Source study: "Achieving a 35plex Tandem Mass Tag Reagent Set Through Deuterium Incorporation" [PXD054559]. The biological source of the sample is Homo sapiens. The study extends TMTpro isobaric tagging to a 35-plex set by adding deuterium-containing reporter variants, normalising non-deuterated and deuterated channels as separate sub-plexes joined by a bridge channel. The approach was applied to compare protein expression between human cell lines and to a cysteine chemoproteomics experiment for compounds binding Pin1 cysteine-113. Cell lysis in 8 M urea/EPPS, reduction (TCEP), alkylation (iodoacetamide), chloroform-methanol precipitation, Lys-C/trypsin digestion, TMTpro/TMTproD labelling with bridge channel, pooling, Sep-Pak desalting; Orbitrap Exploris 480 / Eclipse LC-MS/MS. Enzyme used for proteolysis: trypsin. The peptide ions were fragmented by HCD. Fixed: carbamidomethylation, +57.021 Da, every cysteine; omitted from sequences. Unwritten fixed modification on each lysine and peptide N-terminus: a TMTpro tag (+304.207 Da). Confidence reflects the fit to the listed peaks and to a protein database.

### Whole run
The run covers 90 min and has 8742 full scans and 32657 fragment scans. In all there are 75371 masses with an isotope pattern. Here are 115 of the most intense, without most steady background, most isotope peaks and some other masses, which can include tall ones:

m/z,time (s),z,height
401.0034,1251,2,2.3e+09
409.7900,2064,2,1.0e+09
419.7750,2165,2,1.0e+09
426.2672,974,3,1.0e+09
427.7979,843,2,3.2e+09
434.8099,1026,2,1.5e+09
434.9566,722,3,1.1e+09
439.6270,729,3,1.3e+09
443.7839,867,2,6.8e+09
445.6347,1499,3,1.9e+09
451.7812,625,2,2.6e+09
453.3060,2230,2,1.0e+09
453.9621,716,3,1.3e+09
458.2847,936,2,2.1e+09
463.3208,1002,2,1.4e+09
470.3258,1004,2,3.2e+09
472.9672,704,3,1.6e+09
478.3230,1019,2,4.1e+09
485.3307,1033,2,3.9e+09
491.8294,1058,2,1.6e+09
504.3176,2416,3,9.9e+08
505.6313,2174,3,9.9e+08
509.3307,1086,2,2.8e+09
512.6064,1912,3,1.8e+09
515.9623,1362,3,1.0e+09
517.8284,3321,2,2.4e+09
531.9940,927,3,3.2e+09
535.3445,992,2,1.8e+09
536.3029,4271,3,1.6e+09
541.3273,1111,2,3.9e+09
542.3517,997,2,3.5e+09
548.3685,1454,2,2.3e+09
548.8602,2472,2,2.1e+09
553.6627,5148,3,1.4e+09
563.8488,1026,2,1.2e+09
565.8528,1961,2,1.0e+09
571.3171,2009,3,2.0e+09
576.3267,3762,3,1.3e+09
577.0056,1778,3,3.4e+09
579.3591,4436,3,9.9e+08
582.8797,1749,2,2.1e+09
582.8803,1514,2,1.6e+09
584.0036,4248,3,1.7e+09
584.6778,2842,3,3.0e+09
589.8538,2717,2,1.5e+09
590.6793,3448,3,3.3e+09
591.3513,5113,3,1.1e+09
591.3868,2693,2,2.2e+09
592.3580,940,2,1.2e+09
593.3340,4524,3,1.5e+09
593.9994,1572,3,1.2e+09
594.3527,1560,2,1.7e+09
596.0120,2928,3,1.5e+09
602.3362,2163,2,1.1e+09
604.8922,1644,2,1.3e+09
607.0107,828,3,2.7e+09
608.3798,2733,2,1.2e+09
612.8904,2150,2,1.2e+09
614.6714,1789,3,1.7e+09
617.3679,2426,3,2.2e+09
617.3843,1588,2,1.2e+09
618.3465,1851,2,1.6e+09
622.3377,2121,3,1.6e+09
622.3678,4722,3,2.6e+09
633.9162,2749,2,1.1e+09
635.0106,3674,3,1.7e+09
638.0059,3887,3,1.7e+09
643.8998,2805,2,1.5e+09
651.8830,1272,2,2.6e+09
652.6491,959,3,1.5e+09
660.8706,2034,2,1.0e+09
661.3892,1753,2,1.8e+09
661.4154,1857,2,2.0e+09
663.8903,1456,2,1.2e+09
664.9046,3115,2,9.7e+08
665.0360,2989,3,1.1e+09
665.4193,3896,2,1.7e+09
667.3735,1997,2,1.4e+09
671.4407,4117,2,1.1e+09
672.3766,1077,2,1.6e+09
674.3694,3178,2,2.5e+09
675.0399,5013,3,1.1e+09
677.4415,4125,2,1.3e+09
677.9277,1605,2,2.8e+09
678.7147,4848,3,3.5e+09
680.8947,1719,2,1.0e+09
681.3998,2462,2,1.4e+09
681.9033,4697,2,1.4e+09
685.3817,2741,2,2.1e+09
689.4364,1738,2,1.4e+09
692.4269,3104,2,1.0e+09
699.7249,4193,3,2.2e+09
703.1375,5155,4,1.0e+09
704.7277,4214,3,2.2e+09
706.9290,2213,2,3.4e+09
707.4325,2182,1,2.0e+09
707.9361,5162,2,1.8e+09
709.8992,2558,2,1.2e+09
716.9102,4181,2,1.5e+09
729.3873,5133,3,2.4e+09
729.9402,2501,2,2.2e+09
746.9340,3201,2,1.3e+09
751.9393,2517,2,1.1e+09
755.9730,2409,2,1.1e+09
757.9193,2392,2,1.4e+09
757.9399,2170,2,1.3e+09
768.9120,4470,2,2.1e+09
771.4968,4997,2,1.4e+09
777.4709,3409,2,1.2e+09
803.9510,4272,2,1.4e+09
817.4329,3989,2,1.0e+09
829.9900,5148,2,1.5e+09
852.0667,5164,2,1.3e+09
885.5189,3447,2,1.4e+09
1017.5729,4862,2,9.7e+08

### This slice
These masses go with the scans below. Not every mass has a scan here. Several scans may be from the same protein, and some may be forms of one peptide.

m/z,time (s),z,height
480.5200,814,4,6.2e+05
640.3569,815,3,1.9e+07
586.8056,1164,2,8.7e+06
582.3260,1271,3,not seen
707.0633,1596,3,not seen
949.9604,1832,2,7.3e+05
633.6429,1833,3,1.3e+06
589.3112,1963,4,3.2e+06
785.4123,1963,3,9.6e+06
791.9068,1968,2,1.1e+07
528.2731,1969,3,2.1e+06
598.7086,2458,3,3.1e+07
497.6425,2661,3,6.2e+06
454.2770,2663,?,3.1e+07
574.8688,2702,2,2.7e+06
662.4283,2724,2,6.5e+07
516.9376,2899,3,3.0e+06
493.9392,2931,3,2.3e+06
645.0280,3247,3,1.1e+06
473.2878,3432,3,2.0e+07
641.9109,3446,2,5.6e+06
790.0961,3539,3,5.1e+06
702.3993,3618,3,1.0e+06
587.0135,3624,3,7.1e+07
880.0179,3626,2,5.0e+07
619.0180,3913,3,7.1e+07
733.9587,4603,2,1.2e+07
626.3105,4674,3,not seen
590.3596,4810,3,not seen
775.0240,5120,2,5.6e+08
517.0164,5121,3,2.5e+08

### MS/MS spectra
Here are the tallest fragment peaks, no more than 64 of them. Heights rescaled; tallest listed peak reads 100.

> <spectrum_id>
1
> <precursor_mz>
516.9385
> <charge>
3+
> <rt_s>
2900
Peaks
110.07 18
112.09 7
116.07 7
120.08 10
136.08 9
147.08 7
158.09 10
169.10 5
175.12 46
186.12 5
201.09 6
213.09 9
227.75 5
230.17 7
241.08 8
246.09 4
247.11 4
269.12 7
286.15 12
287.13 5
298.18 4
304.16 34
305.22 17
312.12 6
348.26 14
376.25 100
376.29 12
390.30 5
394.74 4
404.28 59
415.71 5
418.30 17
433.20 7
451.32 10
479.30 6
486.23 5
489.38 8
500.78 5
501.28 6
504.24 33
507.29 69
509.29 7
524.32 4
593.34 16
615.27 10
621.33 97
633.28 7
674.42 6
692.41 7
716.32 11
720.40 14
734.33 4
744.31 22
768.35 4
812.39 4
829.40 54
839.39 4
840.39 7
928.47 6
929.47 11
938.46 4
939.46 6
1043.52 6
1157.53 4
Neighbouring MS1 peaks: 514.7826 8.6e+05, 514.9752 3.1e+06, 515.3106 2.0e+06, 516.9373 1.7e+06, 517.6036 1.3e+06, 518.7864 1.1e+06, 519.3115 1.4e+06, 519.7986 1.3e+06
Proposed peptides: not identified

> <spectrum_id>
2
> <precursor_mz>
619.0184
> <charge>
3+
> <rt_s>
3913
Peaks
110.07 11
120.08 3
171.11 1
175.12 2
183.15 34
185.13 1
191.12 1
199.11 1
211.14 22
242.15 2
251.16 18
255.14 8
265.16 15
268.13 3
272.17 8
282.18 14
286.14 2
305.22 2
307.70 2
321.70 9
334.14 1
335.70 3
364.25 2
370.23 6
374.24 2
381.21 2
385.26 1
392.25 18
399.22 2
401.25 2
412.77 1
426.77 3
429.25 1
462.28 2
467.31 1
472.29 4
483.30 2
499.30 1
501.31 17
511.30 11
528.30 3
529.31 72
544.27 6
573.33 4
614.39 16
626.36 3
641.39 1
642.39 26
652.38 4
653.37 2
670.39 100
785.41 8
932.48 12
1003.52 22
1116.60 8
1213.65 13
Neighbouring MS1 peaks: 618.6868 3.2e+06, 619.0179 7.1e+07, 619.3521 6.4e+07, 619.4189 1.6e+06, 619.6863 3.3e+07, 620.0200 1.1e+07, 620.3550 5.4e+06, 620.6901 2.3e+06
Proposed peptides:
#1 SHIPLAFDPTSIPR	99%
Peaks accounted for:
m/z 110.07: H immonium
m/z 120.08: F immonium
m/z 171.11: PT-CO internal
m/z 175.12: y1
m/z 183.15: IP-CO internal
m/z 185.13: LA internal
m/z 199.11: PT internal
m/z 211.14: IP internal
m/z 255.14: y2-NH3
m/z 265.16: b2 2+
m/z 268.13: PTS-H2O internal
m/z 272.17: y2
m/z 282.18: PLA internal
m/z 286.14: PTS internal
m/z 305.22: intact tag
m/z 321.70: b3 2+
m/z 334.14: AFD internal
m/z 335.70: y6 2+
m/z 364.25: a1
m/z 370.23: b4 2+
m/z 385.26: y3
m/z 392.25: b1
m/z 399.22: PTSI internal
m/z 426.77: b5 2+
m/z 429.25: PLAF internal
m/z 462.28: b6 2+
m/z 472.29: y4
m/z 501.31: a2
m/z 511.30: b2-H2O
m/z 529.31: b2
m/z 544.27: PLAFD internal
m/z 573.33: y5
m/z 614.39: a3
m/z 642.39: b3
m/z 652.38: y6-H2O
m/z 653.37: y6-NH3
m/z 670.39: y6
m/z 785.41: y7
m/z 932.48: y8
m/z 1003.52: y9
m/z 1116.60: y10
m/z 1213.65: y11

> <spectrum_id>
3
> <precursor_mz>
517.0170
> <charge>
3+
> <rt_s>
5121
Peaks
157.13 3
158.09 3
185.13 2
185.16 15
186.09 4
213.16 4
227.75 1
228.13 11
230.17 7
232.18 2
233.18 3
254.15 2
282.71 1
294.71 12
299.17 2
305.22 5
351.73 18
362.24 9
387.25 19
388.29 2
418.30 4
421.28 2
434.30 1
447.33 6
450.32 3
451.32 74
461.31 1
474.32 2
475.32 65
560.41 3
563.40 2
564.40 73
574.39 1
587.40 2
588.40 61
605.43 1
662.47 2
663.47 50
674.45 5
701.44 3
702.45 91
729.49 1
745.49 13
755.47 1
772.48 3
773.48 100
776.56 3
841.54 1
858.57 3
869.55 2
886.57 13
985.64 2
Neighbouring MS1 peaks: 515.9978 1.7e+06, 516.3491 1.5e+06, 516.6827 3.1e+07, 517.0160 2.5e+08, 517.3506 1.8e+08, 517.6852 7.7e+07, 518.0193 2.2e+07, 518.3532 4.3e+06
Proposed peptides:
#1 GLLNAIVIK	99%
Peaks accounted for:
m/z 157.13: AI-CO internal
m/z 158.09: NA-CO internal
m/z 185.13: AI internal
m/z 185.16: IV-CO internal
m/z 186.09: NA internal
m/z 213.16: IV internal
m/z 228.13: LN internal
m/z 282.71: y2 2+
m/z 299.17: LNA internal
m/z 305.22: intact tag
m/z 362.24: b1
m/z 434.30: y1-NH3
m/z 447.33: a2
m/z 451.32: y1
m/z 475.32: b2
m/z 560.41: a3
m/z 564.40: y2
m/z 588.40: b3
m/z 663.47: y3
m/z 674.45: a4
m/z 702.45: b4
m/z 745.49: a5
m/z 755.47: b5-H2O
m/z 773.48: b5
m/z 776.56: y4
m/z 858.57: a6
m/z 869.55: b6-NH3
m/z 886.57: b6
m/z 985.64: b7

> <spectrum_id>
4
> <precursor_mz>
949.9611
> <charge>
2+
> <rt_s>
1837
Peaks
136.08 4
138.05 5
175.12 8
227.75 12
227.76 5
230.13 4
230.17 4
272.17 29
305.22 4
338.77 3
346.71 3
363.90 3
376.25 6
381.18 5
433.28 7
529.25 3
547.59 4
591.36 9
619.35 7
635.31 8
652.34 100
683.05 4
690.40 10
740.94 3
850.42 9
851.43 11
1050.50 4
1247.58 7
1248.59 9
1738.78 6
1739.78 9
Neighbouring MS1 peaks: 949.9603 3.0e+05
Proposed peptides:
#1 AGWACPGQDPGPEPR	99%
Peaks accounted for:
m/z 175.12: y1
m/z 272.17: y2
m/z 305.22: intact tag
m/z 376.25: b1
m/z 381.18: PGPE internal
m/z 433.28: b2
m/z 591.36: a3
m/z 619.35: b3
m/z 635.31: y6-NH3
m/z 652.34: y6
m/z 690.40: b4
m/z 850.42: b5
m/z 1247.58: b9
m/z 1248.59: b9 isotope

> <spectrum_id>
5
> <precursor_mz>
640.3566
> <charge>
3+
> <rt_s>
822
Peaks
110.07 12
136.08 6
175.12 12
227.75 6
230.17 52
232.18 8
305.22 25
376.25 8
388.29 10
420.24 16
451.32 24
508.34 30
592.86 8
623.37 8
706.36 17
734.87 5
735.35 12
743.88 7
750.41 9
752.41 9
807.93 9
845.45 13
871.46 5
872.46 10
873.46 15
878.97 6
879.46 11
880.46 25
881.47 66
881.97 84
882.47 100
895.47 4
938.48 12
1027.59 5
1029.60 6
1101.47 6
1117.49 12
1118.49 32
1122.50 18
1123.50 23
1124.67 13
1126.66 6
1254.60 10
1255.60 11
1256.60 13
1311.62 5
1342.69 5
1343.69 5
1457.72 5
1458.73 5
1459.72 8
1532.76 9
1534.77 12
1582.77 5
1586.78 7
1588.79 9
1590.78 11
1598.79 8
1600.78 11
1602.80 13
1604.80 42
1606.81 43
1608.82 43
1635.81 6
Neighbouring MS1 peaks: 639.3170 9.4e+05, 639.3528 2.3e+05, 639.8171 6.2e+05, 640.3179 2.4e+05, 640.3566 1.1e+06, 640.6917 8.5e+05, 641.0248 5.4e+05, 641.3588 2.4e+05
Proposed peptides:
#1 DEKGEEDGK	98%
Peaks accounted for:
m/z 305.22: intact tag
m/z 420.24: b1
m/z 451.32: y1
m/z 508.34: y2
m/z 623.37: y3
m/z 706.36: b7 2+
m/z 734.87: b8 2+
m/z 750.41: y8 2+
m/z 752.41: y4
m/z 938.48: y6

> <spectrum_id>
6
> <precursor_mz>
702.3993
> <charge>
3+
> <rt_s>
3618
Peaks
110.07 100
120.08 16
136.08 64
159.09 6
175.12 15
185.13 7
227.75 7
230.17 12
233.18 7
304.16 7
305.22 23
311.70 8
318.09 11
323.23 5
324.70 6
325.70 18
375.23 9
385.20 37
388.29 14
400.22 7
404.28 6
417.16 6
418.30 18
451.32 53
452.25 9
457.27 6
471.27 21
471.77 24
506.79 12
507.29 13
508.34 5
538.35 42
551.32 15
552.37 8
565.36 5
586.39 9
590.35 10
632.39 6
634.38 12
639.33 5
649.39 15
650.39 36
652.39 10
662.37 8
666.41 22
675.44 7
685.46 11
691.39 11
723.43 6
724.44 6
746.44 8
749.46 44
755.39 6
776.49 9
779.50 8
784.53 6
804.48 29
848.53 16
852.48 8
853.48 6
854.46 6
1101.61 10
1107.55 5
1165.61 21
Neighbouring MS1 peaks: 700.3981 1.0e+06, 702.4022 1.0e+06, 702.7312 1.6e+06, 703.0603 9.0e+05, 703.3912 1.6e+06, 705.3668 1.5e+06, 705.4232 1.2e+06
Proposed peptides:
#1 ITDGLHALQEASNK	99%
Peaks accounted for:
m/z 110.07: H immonium
m/z 305.22: intact tag
m/z 418.30: b1
m/z 451.32: y1
m/z 471.27: b6 2+
m/z 471.77: b6 2+ isotope
m/z 506.79: b7 2+
m/z 507.29: b7 2+ isotope
m/z 565.36: y2
m/z 634.38: b3
m/z 652.39: y3
m/z 691.39: b4
m/z 723.43: y4
m/z 776.49: a5
m/z 804.48: b5
m/z 852.48: y5

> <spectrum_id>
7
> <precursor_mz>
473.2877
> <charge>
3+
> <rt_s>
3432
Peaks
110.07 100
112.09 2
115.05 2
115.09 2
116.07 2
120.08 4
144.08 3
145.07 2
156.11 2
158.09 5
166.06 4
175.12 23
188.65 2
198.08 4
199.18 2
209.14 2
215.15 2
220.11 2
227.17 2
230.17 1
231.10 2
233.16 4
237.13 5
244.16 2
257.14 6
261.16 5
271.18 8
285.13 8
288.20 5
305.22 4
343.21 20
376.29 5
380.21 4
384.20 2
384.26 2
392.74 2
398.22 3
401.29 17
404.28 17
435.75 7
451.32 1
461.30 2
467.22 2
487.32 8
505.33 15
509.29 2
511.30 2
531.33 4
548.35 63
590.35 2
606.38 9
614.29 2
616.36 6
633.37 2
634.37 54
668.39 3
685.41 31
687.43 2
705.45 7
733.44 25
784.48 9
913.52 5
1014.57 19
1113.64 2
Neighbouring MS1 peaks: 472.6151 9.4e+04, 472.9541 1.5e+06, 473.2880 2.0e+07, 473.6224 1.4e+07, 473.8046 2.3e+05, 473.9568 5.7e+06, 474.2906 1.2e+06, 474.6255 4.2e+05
Proposed peptides:
#1 VTEVHFLLR	99%
Peaks accounted for:
m/z 110.07: H immonium
m/z 112.09: R-NH3 immonium
m/z 120.08: F immonium
m/z 158.09: y1-NH3
m/z 175.12: y1
m/z 199.18: LL-CO internal
m/z 209.14: VH-CO internal
m/z 227.17: LL internal
m/z 231.10: TE internal
m/z 233.16: FL-CO internal
m/z 237.13: VH internal
m/z 257.14: HF-CO internal
m/z 261.16: FL internal
m/z 271.18: y2-NH3
m/z 285.13: HF internal
m/z 288.20: y2
m/z 305.22: intact tag
m/z 343.21: y5 2+
m/z 376.29: a1
m/z 384.20: VHF internal
m/z 384.26: y3-NH3
m/z 392.74: y6 2+
m/z 398.22: HFL internal
m/z 401.29: y3
m/z 404.28: b1
m/z 435.75: b5 2+
m/z 467.22: TEVH internal
m/z 487.32: b2-H2O
m/z 505.33: b2
m/z 509.29: b6 2+
m/z 511.30: HFLL internal
m/z 531.33: y4-NH3
m/z 548.35: y4
m/z 606.38: a3
m/z 616.36: b3-H2O
m/z 634.37: b3
m/z 668.39: y5-NH3
m/z 685.41: y5
m/z 705.45: a4
m/z 733.44: b4
m/z 784.48: y6
m/z 913.52: y7
m/z 1014.57: y8

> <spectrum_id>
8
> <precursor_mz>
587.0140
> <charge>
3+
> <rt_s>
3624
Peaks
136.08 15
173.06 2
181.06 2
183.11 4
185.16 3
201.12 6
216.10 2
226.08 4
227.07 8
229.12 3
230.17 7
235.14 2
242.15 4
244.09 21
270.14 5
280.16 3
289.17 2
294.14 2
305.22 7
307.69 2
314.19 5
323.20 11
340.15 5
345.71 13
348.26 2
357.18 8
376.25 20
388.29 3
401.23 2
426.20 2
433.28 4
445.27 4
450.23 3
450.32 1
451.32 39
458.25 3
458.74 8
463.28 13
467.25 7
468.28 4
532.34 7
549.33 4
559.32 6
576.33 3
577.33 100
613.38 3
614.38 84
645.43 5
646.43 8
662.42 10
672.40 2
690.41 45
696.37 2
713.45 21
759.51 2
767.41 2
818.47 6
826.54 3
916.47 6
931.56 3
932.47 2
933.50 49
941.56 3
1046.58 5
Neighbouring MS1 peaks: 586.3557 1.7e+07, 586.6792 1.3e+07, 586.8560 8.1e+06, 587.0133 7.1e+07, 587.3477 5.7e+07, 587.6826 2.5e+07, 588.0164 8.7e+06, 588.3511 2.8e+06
Proposed peptides:
#1 ASNLQDLVYK	99%
Peaks accounted for:
m/z 136.08: Y immonium
m/z 201.12: DL-CO internal
m/z 216.10: QD-CO internal
m/z 229.12: DL internal
m/z 242.15: LQ internal
m/z 244.09: QD internal
m/z 305.22: intact tag
m/z 307.69: y2 2+
m/z 348.26: a1
m/z 357.18: LQD internal
m/z 376.25: b1
m/z 445.27: b2-H2O
m/z 451.32: y1
m/z 463.28: b2
m/z 549.33: a3
m/z 559.32: b3-H2O
m/z 577.33: b3
m/z 614.38: y2
m/z 662.42: a4
m/z 672.40: b4-H2O
m/z 690.41: b4
m/z 713.45: y3
m/z 818.47: b5
m/z 826.54: y4
m/z 916.47: b6-NH3
m/z 933.50: b6
m/z 941.56: y5
m/z 1046.58: b7

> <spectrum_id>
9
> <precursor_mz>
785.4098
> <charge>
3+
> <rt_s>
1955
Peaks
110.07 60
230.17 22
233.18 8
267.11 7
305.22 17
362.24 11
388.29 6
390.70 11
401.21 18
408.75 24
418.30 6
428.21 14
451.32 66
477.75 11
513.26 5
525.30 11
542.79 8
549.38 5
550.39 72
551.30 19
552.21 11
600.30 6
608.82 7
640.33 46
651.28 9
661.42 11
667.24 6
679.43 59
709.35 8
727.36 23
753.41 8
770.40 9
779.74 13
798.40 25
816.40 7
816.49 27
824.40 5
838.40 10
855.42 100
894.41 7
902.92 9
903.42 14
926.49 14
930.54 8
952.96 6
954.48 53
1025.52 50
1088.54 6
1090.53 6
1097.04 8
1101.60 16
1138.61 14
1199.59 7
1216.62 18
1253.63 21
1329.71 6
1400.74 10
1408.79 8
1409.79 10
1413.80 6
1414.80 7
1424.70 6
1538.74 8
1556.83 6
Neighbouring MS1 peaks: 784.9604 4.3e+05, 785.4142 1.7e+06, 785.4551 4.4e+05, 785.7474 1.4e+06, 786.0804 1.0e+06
Proposed peptides:
#1 GYDSAGVAIDGNNHEVK	99%
Peaks accounted for:
m/z 110.07: H immonium
m/z 267.11: HE internal
m/z 305.22: intact tag
m/z 362.24: b1
m/z 408.75: y4 2+
m/z 451.32: y1
m/z 525.30: b2
m/z 542.79: y7-NH3 2+
m/z 550.39: y2
m/z 551.30: y7 2+
m/z 600.30: y8-NH3 2+
m/z 608.82: y8 2+
m/z 640.33: b3
m/z 661.42: y3-H2O
m/z 679.43: y3
m/z 709.35: b4-H2O
m/z 727.36: b4
m/z 770.40: y12-NH3 2+
m/z 779.74: precursor-NH3 3+
m/z 798.40: b5
m/z 816.49: y4
m/z 838.40: b14 2+
m/z 855.42: b6
m/z 894.41: b15-NH3 2+
m/z 902.92: b15 2+
m/z 903.42: b15 2+ isotope
m/z 926.49: a7
m/z 930.54: y5
m/z 954.48: b7
m/z 1025.52: b8
m/z 1101.60: y7
m/z 1138.61: b9
m/z 1199.59: y8-NH3
m/z 1216.62: y8
m/z 1253.63: b10
m/z 1329.71: y9
m/z 1400.74: y10
m/z 1424.70: b12
m/z 1538.74: b13
m/z 1556.83: y12

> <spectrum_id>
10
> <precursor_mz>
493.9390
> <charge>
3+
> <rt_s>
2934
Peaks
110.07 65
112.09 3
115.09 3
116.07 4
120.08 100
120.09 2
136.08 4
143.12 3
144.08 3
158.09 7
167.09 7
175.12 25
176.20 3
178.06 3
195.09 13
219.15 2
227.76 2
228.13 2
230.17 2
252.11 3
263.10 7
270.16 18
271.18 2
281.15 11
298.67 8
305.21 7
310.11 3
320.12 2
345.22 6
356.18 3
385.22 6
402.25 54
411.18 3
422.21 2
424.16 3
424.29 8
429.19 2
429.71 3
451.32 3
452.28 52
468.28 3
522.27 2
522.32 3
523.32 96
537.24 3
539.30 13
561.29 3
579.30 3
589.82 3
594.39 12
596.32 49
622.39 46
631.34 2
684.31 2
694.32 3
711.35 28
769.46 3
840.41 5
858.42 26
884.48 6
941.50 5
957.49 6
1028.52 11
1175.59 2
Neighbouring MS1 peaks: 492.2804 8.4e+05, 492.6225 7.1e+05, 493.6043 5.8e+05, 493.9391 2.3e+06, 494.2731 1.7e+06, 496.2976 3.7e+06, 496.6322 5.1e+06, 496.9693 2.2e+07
Proposed peptides:
#1 FAVFDGHGGIR	99%
Peaks accounted for:
m/z 110.07: H immonium
m/z 112.09: R-NH3 immonium
m/z 120.08: F immonium
m/z 158.09: y1-NH3
m/z 167.09: GH-CO internal
m/z 175.12: y1
m/z 195.09: GH internal
m/z 228.13: GGI internal
m/z 252.11: GHG internal
m/z 263.10: FD internal
m/z 270.16: y5 2+
m/z 271.18: y2-NH3
m/z 298.67: y6 2+
m/z 305.21: intact tag
m/z 310.11: DGH internal
m/z 320.12: FDG internal
m/z 345.22: y3
m/z 356.18: y7 2+
m/z 385.22: y4-NH3
m/z 402.25: y4
m/z 424.29: a1
m/z 429.71: y8 2+
m/z 452.28: b1
m/z 522.27: y5-NH3
m/z 523.32: b2
m/z 539.30: y5
m/z 579.30: y6-NH3
m/z 594.39: a3
m/z 596.32: y6
m/z 622.39: b3
m/z 694.32: y7-NH3
m/z 711.35: y7
m/z 769.46: b4
m/z 840.41: y8-H2O
m/z 858.42: y8
m/z 884.48: b5
m/z 941.50: b6
m/z 957.49: y9
m/z 1028.52: y10

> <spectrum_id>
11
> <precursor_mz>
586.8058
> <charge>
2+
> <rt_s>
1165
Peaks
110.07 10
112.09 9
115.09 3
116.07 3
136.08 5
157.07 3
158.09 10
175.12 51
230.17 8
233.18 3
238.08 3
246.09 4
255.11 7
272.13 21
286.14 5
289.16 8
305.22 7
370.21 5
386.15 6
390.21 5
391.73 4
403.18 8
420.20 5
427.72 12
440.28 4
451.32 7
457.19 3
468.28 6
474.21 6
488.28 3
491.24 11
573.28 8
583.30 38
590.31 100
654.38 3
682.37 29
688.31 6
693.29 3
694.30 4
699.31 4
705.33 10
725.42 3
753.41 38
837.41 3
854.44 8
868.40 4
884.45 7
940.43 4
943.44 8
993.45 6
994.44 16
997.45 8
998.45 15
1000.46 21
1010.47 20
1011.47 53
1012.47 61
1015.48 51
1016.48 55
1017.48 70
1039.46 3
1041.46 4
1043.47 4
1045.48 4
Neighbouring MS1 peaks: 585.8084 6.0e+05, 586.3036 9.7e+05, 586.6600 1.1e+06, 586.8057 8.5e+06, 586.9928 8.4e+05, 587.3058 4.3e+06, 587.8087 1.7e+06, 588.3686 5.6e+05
Proposed peptides:
#1 YDVAMNR	99%
Peaks accounted for:
m/z 112.09: R-NH3 immonium
m/z 136.08: Y immonium
m/z 158.09: y1-NH3
m/z 175.12: y1
m/z 246.09: MN internal
m/z 272.13: y2-NH3
m/z 286.14: DVA internal
m/z 289.16: y2
m/z 305.22: intact tag
m/z 403.18: y3-NH3
m/z 420.20: y3
m/z 440.28: a1
m/z 468.28: b1
m/z 474.21: y4-NH3
m/z 491.24: y4
m/z 573.28: y5-NH3
m/z 583.30: b2
m/z 590.31: y5
m/z 654.38: a3
m/z 682.37: b3
m/z 688.31: y6-NH3
m/z 705.33: y6
m/z 753.41: b4
m/z 884.45: b5

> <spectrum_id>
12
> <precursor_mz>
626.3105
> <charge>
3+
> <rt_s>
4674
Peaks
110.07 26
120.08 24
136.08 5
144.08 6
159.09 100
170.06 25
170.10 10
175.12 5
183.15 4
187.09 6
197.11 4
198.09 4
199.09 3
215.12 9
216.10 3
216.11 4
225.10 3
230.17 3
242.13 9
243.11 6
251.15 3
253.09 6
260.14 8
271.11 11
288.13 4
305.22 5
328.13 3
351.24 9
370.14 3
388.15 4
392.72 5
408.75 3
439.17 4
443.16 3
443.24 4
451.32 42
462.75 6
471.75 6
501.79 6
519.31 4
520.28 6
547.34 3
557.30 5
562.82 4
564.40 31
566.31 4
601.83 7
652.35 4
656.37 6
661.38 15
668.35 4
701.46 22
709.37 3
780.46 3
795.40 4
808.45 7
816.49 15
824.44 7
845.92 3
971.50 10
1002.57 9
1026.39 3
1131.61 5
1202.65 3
Proposed peptides: unknown

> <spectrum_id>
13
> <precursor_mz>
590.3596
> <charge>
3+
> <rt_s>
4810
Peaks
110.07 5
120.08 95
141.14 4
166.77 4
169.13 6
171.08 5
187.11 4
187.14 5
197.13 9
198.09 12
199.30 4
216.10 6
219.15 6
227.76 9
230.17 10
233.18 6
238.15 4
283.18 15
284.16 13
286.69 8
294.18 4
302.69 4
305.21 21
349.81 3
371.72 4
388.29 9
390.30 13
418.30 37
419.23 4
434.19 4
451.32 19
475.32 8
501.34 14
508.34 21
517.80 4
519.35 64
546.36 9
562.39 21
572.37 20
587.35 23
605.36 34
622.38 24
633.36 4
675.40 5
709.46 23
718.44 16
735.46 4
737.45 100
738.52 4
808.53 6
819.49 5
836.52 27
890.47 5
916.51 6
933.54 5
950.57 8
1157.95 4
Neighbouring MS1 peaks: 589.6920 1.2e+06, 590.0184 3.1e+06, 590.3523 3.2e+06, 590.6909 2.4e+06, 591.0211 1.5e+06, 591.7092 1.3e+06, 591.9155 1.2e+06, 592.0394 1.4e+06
Proposed peptides: unassigned

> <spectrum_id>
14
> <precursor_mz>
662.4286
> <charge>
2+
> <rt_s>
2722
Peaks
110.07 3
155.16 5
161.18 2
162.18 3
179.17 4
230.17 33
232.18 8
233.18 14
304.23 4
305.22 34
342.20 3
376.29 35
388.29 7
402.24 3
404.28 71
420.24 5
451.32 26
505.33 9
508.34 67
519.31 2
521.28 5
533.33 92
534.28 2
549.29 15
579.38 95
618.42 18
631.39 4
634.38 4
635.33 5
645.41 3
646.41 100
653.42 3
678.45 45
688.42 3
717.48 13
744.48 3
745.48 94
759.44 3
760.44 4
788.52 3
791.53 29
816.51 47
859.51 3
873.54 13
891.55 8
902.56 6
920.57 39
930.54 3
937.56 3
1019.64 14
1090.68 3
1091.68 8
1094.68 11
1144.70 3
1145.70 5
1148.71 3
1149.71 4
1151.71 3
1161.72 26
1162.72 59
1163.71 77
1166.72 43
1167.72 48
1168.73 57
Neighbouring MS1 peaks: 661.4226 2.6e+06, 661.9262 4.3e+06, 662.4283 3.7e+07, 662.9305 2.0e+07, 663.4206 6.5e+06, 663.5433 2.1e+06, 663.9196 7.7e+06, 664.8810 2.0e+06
Proposed peptides:
#1 VELVAGK	99%
Peaks accounted for:
m/z 305.22: intact tag
m/z 342.20: ELV internal
m/z 376.29: a1
m/z 404.28: b1
m/z 451.32: y1
m/z 505.33: a2
m/z 508.34: y2
m/z 533.33: b2
m/z 579.38: y3
m/z 618.42: a3
m/z 646.41: b3
m/z 653.42: precursor-H2O 2+
m/z 678.45: y4
m/z 717.48: a4
m/z 745.48: b4
m/z 788.52: a5
m/z 791.53: y5
m/z 816.51: b5
m/z 873.54: b6
m/z 902.56: y6-H2O
m/z 920.57: y6

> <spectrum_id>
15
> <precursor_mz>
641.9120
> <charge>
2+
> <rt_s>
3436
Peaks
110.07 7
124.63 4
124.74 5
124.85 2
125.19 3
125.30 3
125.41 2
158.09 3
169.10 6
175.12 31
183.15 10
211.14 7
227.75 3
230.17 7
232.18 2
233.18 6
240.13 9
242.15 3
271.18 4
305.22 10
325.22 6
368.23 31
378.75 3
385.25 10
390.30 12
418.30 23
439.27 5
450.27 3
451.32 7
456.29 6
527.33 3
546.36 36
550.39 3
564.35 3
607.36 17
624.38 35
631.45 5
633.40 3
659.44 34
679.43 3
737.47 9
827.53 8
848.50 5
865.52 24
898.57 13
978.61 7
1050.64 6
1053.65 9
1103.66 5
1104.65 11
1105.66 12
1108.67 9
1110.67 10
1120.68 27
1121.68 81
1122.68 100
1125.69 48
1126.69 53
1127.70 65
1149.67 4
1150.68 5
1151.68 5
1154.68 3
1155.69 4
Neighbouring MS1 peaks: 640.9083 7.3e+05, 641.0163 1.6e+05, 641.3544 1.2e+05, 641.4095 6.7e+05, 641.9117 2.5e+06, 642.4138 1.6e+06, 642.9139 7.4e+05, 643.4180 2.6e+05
Proposed peptides:
#1 IQIPAAPIR	99%
Peaks accounted for:
m/z 158.09: y1-NH3
m/z 175.12: y1
m/z 240.13: PAA internal
m/z 271.18: y2-NH3
m/z 305.22: intact tag
m/z 368.23: y3-NH3
m/z 385.25: y3
m/z 390.30: a1
m/z 418.30: b1
m/z 439.27: y4-NH3
m/z 450.27: PAAPI internal
m/z 456.29: y4
m/z 527.33: y5
m/z 546.36: b2
m/z 607.36: y6-NH3
m/z 624.38: y6
m/z 631.45: a3
m/z 633.40: precursor-NH3 2+
m/z 659.44: b3
m/z 737.47: y7
m/z 827.53: b5
m/z 848.50: y8-NH3
m/z 865.52: y8
m/z 898.57: b6

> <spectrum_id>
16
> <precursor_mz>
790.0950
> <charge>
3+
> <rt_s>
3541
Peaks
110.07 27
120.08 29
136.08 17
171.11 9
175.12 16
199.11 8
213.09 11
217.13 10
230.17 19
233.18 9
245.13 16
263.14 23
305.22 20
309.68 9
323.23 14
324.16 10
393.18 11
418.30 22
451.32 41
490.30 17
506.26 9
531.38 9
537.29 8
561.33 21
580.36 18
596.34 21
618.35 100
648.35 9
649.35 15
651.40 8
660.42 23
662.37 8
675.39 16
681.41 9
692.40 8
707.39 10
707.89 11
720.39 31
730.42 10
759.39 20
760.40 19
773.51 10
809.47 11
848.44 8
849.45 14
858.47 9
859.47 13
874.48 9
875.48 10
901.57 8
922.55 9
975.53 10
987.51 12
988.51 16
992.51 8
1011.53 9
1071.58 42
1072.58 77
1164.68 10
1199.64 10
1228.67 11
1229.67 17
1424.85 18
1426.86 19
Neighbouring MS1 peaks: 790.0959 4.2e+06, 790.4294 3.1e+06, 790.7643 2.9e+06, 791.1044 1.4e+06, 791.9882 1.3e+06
Proposed peptides:
#1 GQAGPPESLGVPTAQEASVLR	90%
Peaks accounted for:
m/z 175.12: y1
m/z 305.22: intact tag
m/z 490.30: b2
m/z 561.33: b3
m/z 618.35: b4
m/z 662.37: y13-NH3 2+
m/z 1071.58: y10

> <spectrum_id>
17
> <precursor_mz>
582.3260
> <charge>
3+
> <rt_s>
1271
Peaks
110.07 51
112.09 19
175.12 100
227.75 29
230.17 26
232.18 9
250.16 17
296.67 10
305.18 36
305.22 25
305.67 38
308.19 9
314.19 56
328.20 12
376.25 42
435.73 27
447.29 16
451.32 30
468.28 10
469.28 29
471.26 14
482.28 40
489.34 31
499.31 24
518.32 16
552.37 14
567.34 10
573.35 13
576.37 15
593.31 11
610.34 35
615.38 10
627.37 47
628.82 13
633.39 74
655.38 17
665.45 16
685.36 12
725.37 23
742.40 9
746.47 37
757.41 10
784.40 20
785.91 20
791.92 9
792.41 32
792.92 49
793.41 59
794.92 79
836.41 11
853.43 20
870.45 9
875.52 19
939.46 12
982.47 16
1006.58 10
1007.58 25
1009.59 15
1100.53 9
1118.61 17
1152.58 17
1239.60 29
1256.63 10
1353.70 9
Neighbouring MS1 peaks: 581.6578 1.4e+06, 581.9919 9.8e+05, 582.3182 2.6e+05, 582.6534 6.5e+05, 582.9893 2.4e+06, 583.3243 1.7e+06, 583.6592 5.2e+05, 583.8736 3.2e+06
Proposed peptides:
#1 AISGLEQDQPARR	99%
Peaks accounted for:
m/z 112.09: R-NH3 immonium
m/z 175.12: y1
m/z 250.16: y4 2+
m/z 305.22: intact tag
m/z 305.67: y5-NH3 2+
m/z 314.19: y5 2+
m/z 376.25: b1
m/z 435.73: y7 2+
m/z 482.28: y4-NH3
m/z 489.34: b2
m/z 499.31: y4
m/z 576.37: b3
m/z 610.34: y5-NH3
m/z 615.38: b4-H2O
m/z 627.37: y5
m/z 628.82: y11 2+
m/z 633.39: b4
m/z 685.36: y12 2+
m/z 725.37: y6-NH3
m/z 742.40: y6
m/z 746.47: b5
m/z 853.43: y7-NH3
m/z 870.45: y7
m/z 875.52: b6
m/z 982.47: y8-NH3
m/z 1118.61: b8
m/z 1152.58: y10-NH3
m/z 1239.60: y11-NH3
m/z 1256.63: y11

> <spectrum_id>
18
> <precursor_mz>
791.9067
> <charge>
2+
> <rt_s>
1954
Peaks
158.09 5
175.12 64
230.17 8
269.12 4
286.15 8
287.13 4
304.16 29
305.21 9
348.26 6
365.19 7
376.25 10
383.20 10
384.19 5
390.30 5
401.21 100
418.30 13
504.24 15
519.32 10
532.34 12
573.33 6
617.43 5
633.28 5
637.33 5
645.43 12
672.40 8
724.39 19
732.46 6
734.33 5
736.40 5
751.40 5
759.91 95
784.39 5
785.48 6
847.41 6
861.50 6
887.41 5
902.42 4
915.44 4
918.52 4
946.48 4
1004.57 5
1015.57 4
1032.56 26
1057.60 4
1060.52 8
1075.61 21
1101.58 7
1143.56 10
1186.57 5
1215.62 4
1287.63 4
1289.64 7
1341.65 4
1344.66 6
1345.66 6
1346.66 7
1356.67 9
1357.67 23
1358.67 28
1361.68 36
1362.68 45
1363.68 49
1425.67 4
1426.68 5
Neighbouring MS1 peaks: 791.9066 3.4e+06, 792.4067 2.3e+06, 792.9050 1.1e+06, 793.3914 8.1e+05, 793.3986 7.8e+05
Proposed peptides:
#1 AM(+15.99)NVLTEAEER	99%
Peaks accounted for:
m/z 158.09: y1-NH3
m/z 175.12: y1
m/z 286.15: y2-H2O
m/z 287.13: y2-NH3
m/z 304.16: y2
m/z 305.21: intact tag
m/z 348.26: a1
m/z 376.25: b1
m/z 504.24: y4
m/z 573.33: b3-CH4SO
m/z 633.28: y5
m/z 637.33: b3
m/z 672.40: b4-CH4SO
m/z 734.33: y6
m/z 736.40: b4
m/z 759.91: precursor-CH4SO 2+
m/z 785.48: b5-CH4SO
m/z 847.41: y7
m/z 946.48: y8
m/z 1015.57: b7-CH4SO
m/z 1060.52: y9
m/z 1143.56: y10-CH4SO

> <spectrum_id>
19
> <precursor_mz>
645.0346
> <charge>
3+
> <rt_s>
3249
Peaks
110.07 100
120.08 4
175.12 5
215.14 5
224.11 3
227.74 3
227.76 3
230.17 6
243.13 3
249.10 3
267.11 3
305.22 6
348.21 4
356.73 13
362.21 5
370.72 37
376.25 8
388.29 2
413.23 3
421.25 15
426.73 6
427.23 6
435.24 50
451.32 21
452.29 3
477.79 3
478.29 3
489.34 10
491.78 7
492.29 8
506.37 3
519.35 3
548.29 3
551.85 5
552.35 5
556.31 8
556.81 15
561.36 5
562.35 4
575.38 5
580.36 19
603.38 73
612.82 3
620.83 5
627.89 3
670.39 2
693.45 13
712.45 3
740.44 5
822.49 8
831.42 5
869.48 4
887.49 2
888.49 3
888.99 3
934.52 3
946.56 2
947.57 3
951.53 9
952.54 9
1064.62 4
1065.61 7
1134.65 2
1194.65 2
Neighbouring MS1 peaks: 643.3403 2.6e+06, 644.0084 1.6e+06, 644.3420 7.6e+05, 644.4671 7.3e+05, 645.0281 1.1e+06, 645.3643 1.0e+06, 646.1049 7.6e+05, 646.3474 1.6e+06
Proposed peptides:
#1 ALNHEIEELEK	99%
Peaks accounted for:
m/z 110.07: H immonium
m/z 215.14: EI-CO internal
m/z 243.13: EI internal
m/z 249.10: HE-H2O internal
m/z 267.11: HE internal
m/z 305.22: intact tag
m/z 362.21: b4-NH3 2+
m/z 370.72: b4 2+
m/z 376.25: b1
m/z 426.73: b5-NH3 2+
m/z 427.23: b5-NH3 2+ isotope
m/z 435.24: b5 2+
m/z 451.32: y1
m/z 489.34: b2
m/z 491.78: b6 2+
m/z 492.29: b6 2+ isotope
m/z 556.31: b7 2+
m/z 562.35: y2-H2O
m/z 575.38: a3
m/z 580.36: y2
m/z 603.38: b3
m/z 620.83: b8 2+
m/z 693.45: y3
m/z 712.45: a4
m/z 740.44: b4
m/z 822.49: y4
m/z 869.48: b5
m/z 951.53: y5
m/z 952.54: y5 isotope
m/z 1064.62: y6

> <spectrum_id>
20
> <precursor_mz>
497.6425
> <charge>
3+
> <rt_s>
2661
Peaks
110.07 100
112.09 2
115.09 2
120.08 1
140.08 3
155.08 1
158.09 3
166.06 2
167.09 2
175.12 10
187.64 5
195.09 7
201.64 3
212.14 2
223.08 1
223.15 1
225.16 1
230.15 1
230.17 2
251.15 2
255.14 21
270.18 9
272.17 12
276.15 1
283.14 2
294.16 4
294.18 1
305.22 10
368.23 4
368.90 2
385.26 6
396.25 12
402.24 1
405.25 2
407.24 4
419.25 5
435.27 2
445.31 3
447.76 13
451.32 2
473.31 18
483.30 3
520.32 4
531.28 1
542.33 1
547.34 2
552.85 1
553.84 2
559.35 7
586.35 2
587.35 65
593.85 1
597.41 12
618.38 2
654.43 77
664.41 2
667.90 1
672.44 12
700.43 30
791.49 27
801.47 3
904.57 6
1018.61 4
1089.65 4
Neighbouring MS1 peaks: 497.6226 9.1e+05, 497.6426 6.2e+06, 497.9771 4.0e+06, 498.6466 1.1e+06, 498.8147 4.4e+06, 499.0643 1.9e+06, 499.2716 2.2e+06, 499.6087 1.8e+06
Proposed peptides:
#1 PANLHGVILPR	99%
Peaks accounted for:
m/z 110.07: H immonium
m/z 112.09: R-NH3 immonium
m/z 158.09: y1-NH3
m/z 167.09: HG-CO internal
m/z 175.12: y1
m/z 195.09: HG internal
m/z 223.15: LH-CO internal
m/z 251.15: LH internal
m/z 255.14: y2-NH3
m/z 270.18: GVI internal
m/z 272.17: y2
m/z 294.16: HGV internal
m/z 305.22: intact tag
m/z 368.23: y3-NH3
m/z 385.26: y3
m/z 396.25: y7 2+
m/z 407.24: LHGV internal
m/z 419.25: b5 2+
m/z 445.31: a2
m/z 447.76: b6 2+
m/z 473.31: b2
m/z 553.84: b8 2+
m/z 559.35: a3
m/z 587.35: b3
m/z 597.41: y5
m/z 654.43: y6
m/z 672.44: a4
m/z 700.43: b4
m/z 791.49: y7
m/z 904.57: y8
m/z 1018.61: y9
m/z 1089.65: y10

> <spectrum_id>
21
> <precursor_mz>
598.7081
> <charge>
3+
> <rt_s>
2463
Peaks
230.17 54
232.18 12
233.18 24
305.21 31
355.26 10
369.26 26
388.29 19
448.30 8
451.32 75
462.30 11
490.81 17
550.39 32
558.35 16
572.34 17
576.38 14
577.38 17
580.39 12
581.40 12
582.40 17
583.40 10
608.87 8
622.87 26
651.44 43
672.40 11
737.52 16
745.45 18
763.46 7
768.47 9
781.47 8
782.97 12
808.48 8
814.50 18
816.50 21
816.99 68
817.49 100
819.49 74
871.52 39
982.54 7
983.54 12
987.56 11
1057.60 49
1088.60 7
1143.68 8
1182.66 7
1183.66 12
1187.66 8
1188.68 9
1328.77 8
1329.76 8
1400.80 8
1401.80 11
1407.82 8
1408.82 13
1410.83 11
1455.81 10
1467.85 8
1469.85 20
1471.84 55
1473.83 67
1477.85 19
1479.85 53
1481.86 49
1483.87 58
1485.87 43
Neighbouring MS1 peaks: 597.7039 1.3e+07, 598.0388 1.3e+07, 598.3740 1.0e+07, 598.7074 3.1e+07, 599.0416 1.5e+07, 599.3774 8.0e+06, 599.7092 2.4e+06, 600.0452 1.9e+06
Proposed peptides:
#1 KWGYTVK	99%
Peaks accounted for:
m/z 305.21: intact tag
m/z 369.26: b1 2+
m/z 451.32: y1
m/z 462.30: b2 2+
m/z 490.81: b3 2+
m/z 550.39: y2
m/z 572.34: b4 2+
m/z 622.87: b5 2+
m/z 651.44: y3
m/z 672.40: b6 2+
m/z 737.52: b1
m/z 814.50: y4
m/z 871.52: y5
m/z 1057.60: y6
m/z 1143.68: b4

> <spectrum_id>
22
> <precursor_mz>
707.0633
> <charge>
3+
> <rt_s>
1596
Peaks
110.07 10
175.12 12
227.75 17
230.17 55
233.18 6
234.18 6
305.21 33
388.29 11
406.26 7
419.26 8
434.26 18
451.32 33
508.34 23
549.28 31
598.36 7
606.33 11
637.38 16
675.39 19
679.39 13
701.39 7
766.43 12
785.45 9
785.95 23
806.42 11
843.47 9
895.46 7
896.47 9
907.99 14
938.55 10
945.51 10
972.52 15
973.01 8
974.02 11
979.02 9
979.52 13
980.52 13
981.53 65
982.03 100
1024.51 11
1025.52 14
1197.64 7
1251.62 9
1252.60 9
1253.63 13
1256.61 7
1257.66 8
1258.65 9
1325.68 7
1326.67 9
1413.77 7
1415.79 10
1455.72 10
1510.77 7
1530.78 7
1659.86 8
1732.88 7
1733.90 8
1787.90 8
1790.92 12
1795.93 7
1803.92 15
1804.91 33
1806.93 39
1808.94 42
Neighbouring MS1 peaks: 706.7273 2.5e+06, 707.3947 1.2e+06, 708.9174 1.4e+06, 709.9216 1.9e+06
Proposed peptides:
#1 EDLKEEEEGK via the M+1 peak	99%
Peaks accounted for:
m/z 305.21: intact tag
m/z 406.26: a1
m/z 434.26: b1
m/z 451.32: y1
m/z 508.34: y2
m/z 549.28: b2
m/z 637.38: y3
m/z 766.43: y4
m/z 785.45: y8 2+
m/z 785.95: y8 2+ isotope
m/z 1024.51: y6
m/z 1025.52: y6 isotope

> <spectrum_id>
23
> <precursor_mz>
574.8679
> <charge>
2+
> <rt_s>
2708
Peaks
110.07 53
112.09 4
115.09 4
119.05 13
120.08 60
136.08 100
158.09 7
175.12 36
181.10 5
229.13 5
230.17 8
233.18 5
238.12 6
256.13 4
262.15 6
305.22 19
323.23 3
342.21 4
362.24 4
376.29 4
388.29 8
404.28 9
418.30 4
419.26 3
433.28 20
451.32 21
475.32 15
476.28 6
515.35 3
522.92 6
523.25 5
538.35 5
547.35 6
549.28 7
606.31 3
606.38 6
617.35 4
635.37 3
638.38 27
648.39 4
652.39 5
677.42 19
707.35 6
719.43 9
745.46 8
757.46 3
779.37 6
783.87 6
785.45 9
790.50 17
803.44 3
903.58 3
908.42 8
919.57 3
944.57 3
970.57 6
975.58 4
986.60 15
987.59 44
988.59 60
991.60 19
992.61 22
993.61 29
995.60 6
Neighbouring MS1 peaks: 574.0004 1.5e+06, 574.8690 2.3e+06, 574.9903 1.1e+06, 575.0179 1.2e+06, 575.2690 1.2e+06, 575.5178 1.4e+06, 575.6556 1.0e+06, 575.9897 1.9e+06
Proposed peptides:
#1 VTTALLAR	90%
Peaks accounted for:
m/z 112.09: R-NH3 immonium
m/z 158.09: y1-NH3
m/z 175.12: y1
m/z 229.13: y2-NH3
m/z 305.22: intact tag
m/z 342.21: y3-NH3
m/z 376.29: a1
m/z 404.28: b1
m/z 606.38: b3
m/z 677.42: b4
m/z 745.46: y7
m/z 790.50: b5
m/z 903.58: b6

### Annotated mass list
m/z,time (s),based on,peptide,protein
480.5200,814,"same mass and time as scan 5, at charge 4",DEKGEEDGK,HMGN5
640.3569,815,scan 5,DEKGEEDGK,HMGN5
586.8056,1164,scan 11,YDVAMNR,GOLPH3L
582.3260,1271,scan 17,AISGLEQDQPARR,ZPR1
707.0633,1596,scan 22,EDLKEEEEGK via the M+1 peak,HMGN5
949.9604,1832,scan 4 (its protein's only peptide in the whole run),AGWACPGQDPGPEPR,ACTR5 (rests on one peptide)
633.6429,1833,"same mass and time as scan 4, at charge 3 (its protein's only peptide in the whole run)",AGWACPGQDPGPEPR,ACTR5 (rests on one peptide)
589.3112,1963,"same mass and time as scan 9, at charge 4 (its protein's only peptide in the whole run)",GYDSAGVAIDGNNHEVK,GFPT2 (rests on one peptide)
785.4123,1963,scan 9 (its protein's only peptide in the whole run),GYDSAGVAIDGNNHEVK,GFPT2 (rests on one peptide)
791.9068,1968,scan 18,AM(+15.99)NVLTEAEER,SMC2
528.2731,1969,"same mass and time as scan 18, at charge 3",AM(+15.99)NVLTEAEER,SMC2
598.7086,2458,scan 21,KWGYTVK,OAT
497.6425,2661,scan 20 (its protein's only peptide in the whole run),PANLHGVILPR,MTMR10 (rests on one peptide)
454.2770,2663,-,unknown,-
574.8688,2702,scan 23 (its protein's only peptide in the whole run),VTTALLAR,SPATA20 (rests on one peptide)
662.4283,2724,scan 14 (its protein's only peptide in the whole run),VELVAGK,CISD3 (rests on one peptide)
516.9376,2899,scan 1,unknown,-
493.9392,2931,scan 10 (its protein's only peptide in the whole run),FAVFDGHGGIR,ILKAP (rests on one peptide)
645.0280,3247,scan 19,ALNHEIEELEK,SMC2
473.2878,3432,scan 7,VTEVHFLLR,EXTL3
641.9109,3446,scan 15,IQIPAAPIR,EXTL3
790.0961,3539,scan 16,GQAGPPESLGVPTAQEASVLR,NCOR2
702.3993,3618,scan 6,ITDGLHALQEASNK,SMC2
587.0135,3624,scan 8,ASNLQDLVYK,SMC2
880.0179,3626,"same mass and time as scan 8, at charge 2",ASNLQDLVYK,SMC2
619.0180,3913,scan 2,SHIPLAFDPTSIPR,NCOR2
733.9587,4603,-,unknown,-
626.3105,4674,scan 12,unknown,-
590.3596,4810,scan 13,unknown,-
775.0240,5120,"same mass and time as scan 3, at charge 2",GLLNAIVIK,OAT
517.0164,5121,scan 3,GLLNAIVIK,OAT

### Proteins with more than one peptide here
- Scans 2 and 16: 2 peptides of Nuclear receptor corepressor 2 (NCOR2, Q9Y618). These scans cover residues 1176-1196 and 1626-1639 of its 2514 residues.
- Scans 3 and 21: 2 peptides of Ornithine aminotransferase, mitochondrial (OAT, P04181). These scans cover residues 155-161 and 375-383 of its 439 residues.
- Scans 5 and 22: 2 peptides of High mobility group nucleosome-binding domain-containing protein 5 (HMGN5, P82970). These scans cover residues 150-158 and 254-263 of its 282 residues.
- Scans 6, 8, 18 and 19: 4 peptides of Structural maintenance of chromosomes protein 2 (SMC2, O95347). These scans cover residues 59-68, 276-286, 355-368 and 987-997 of its 1197 residues.
- Scans 7 and 15: 2 peptides of Exostosin-like 3 (EXTL3, O43909). These scans cover residues 490-498 and 538-546 of its 919 residues.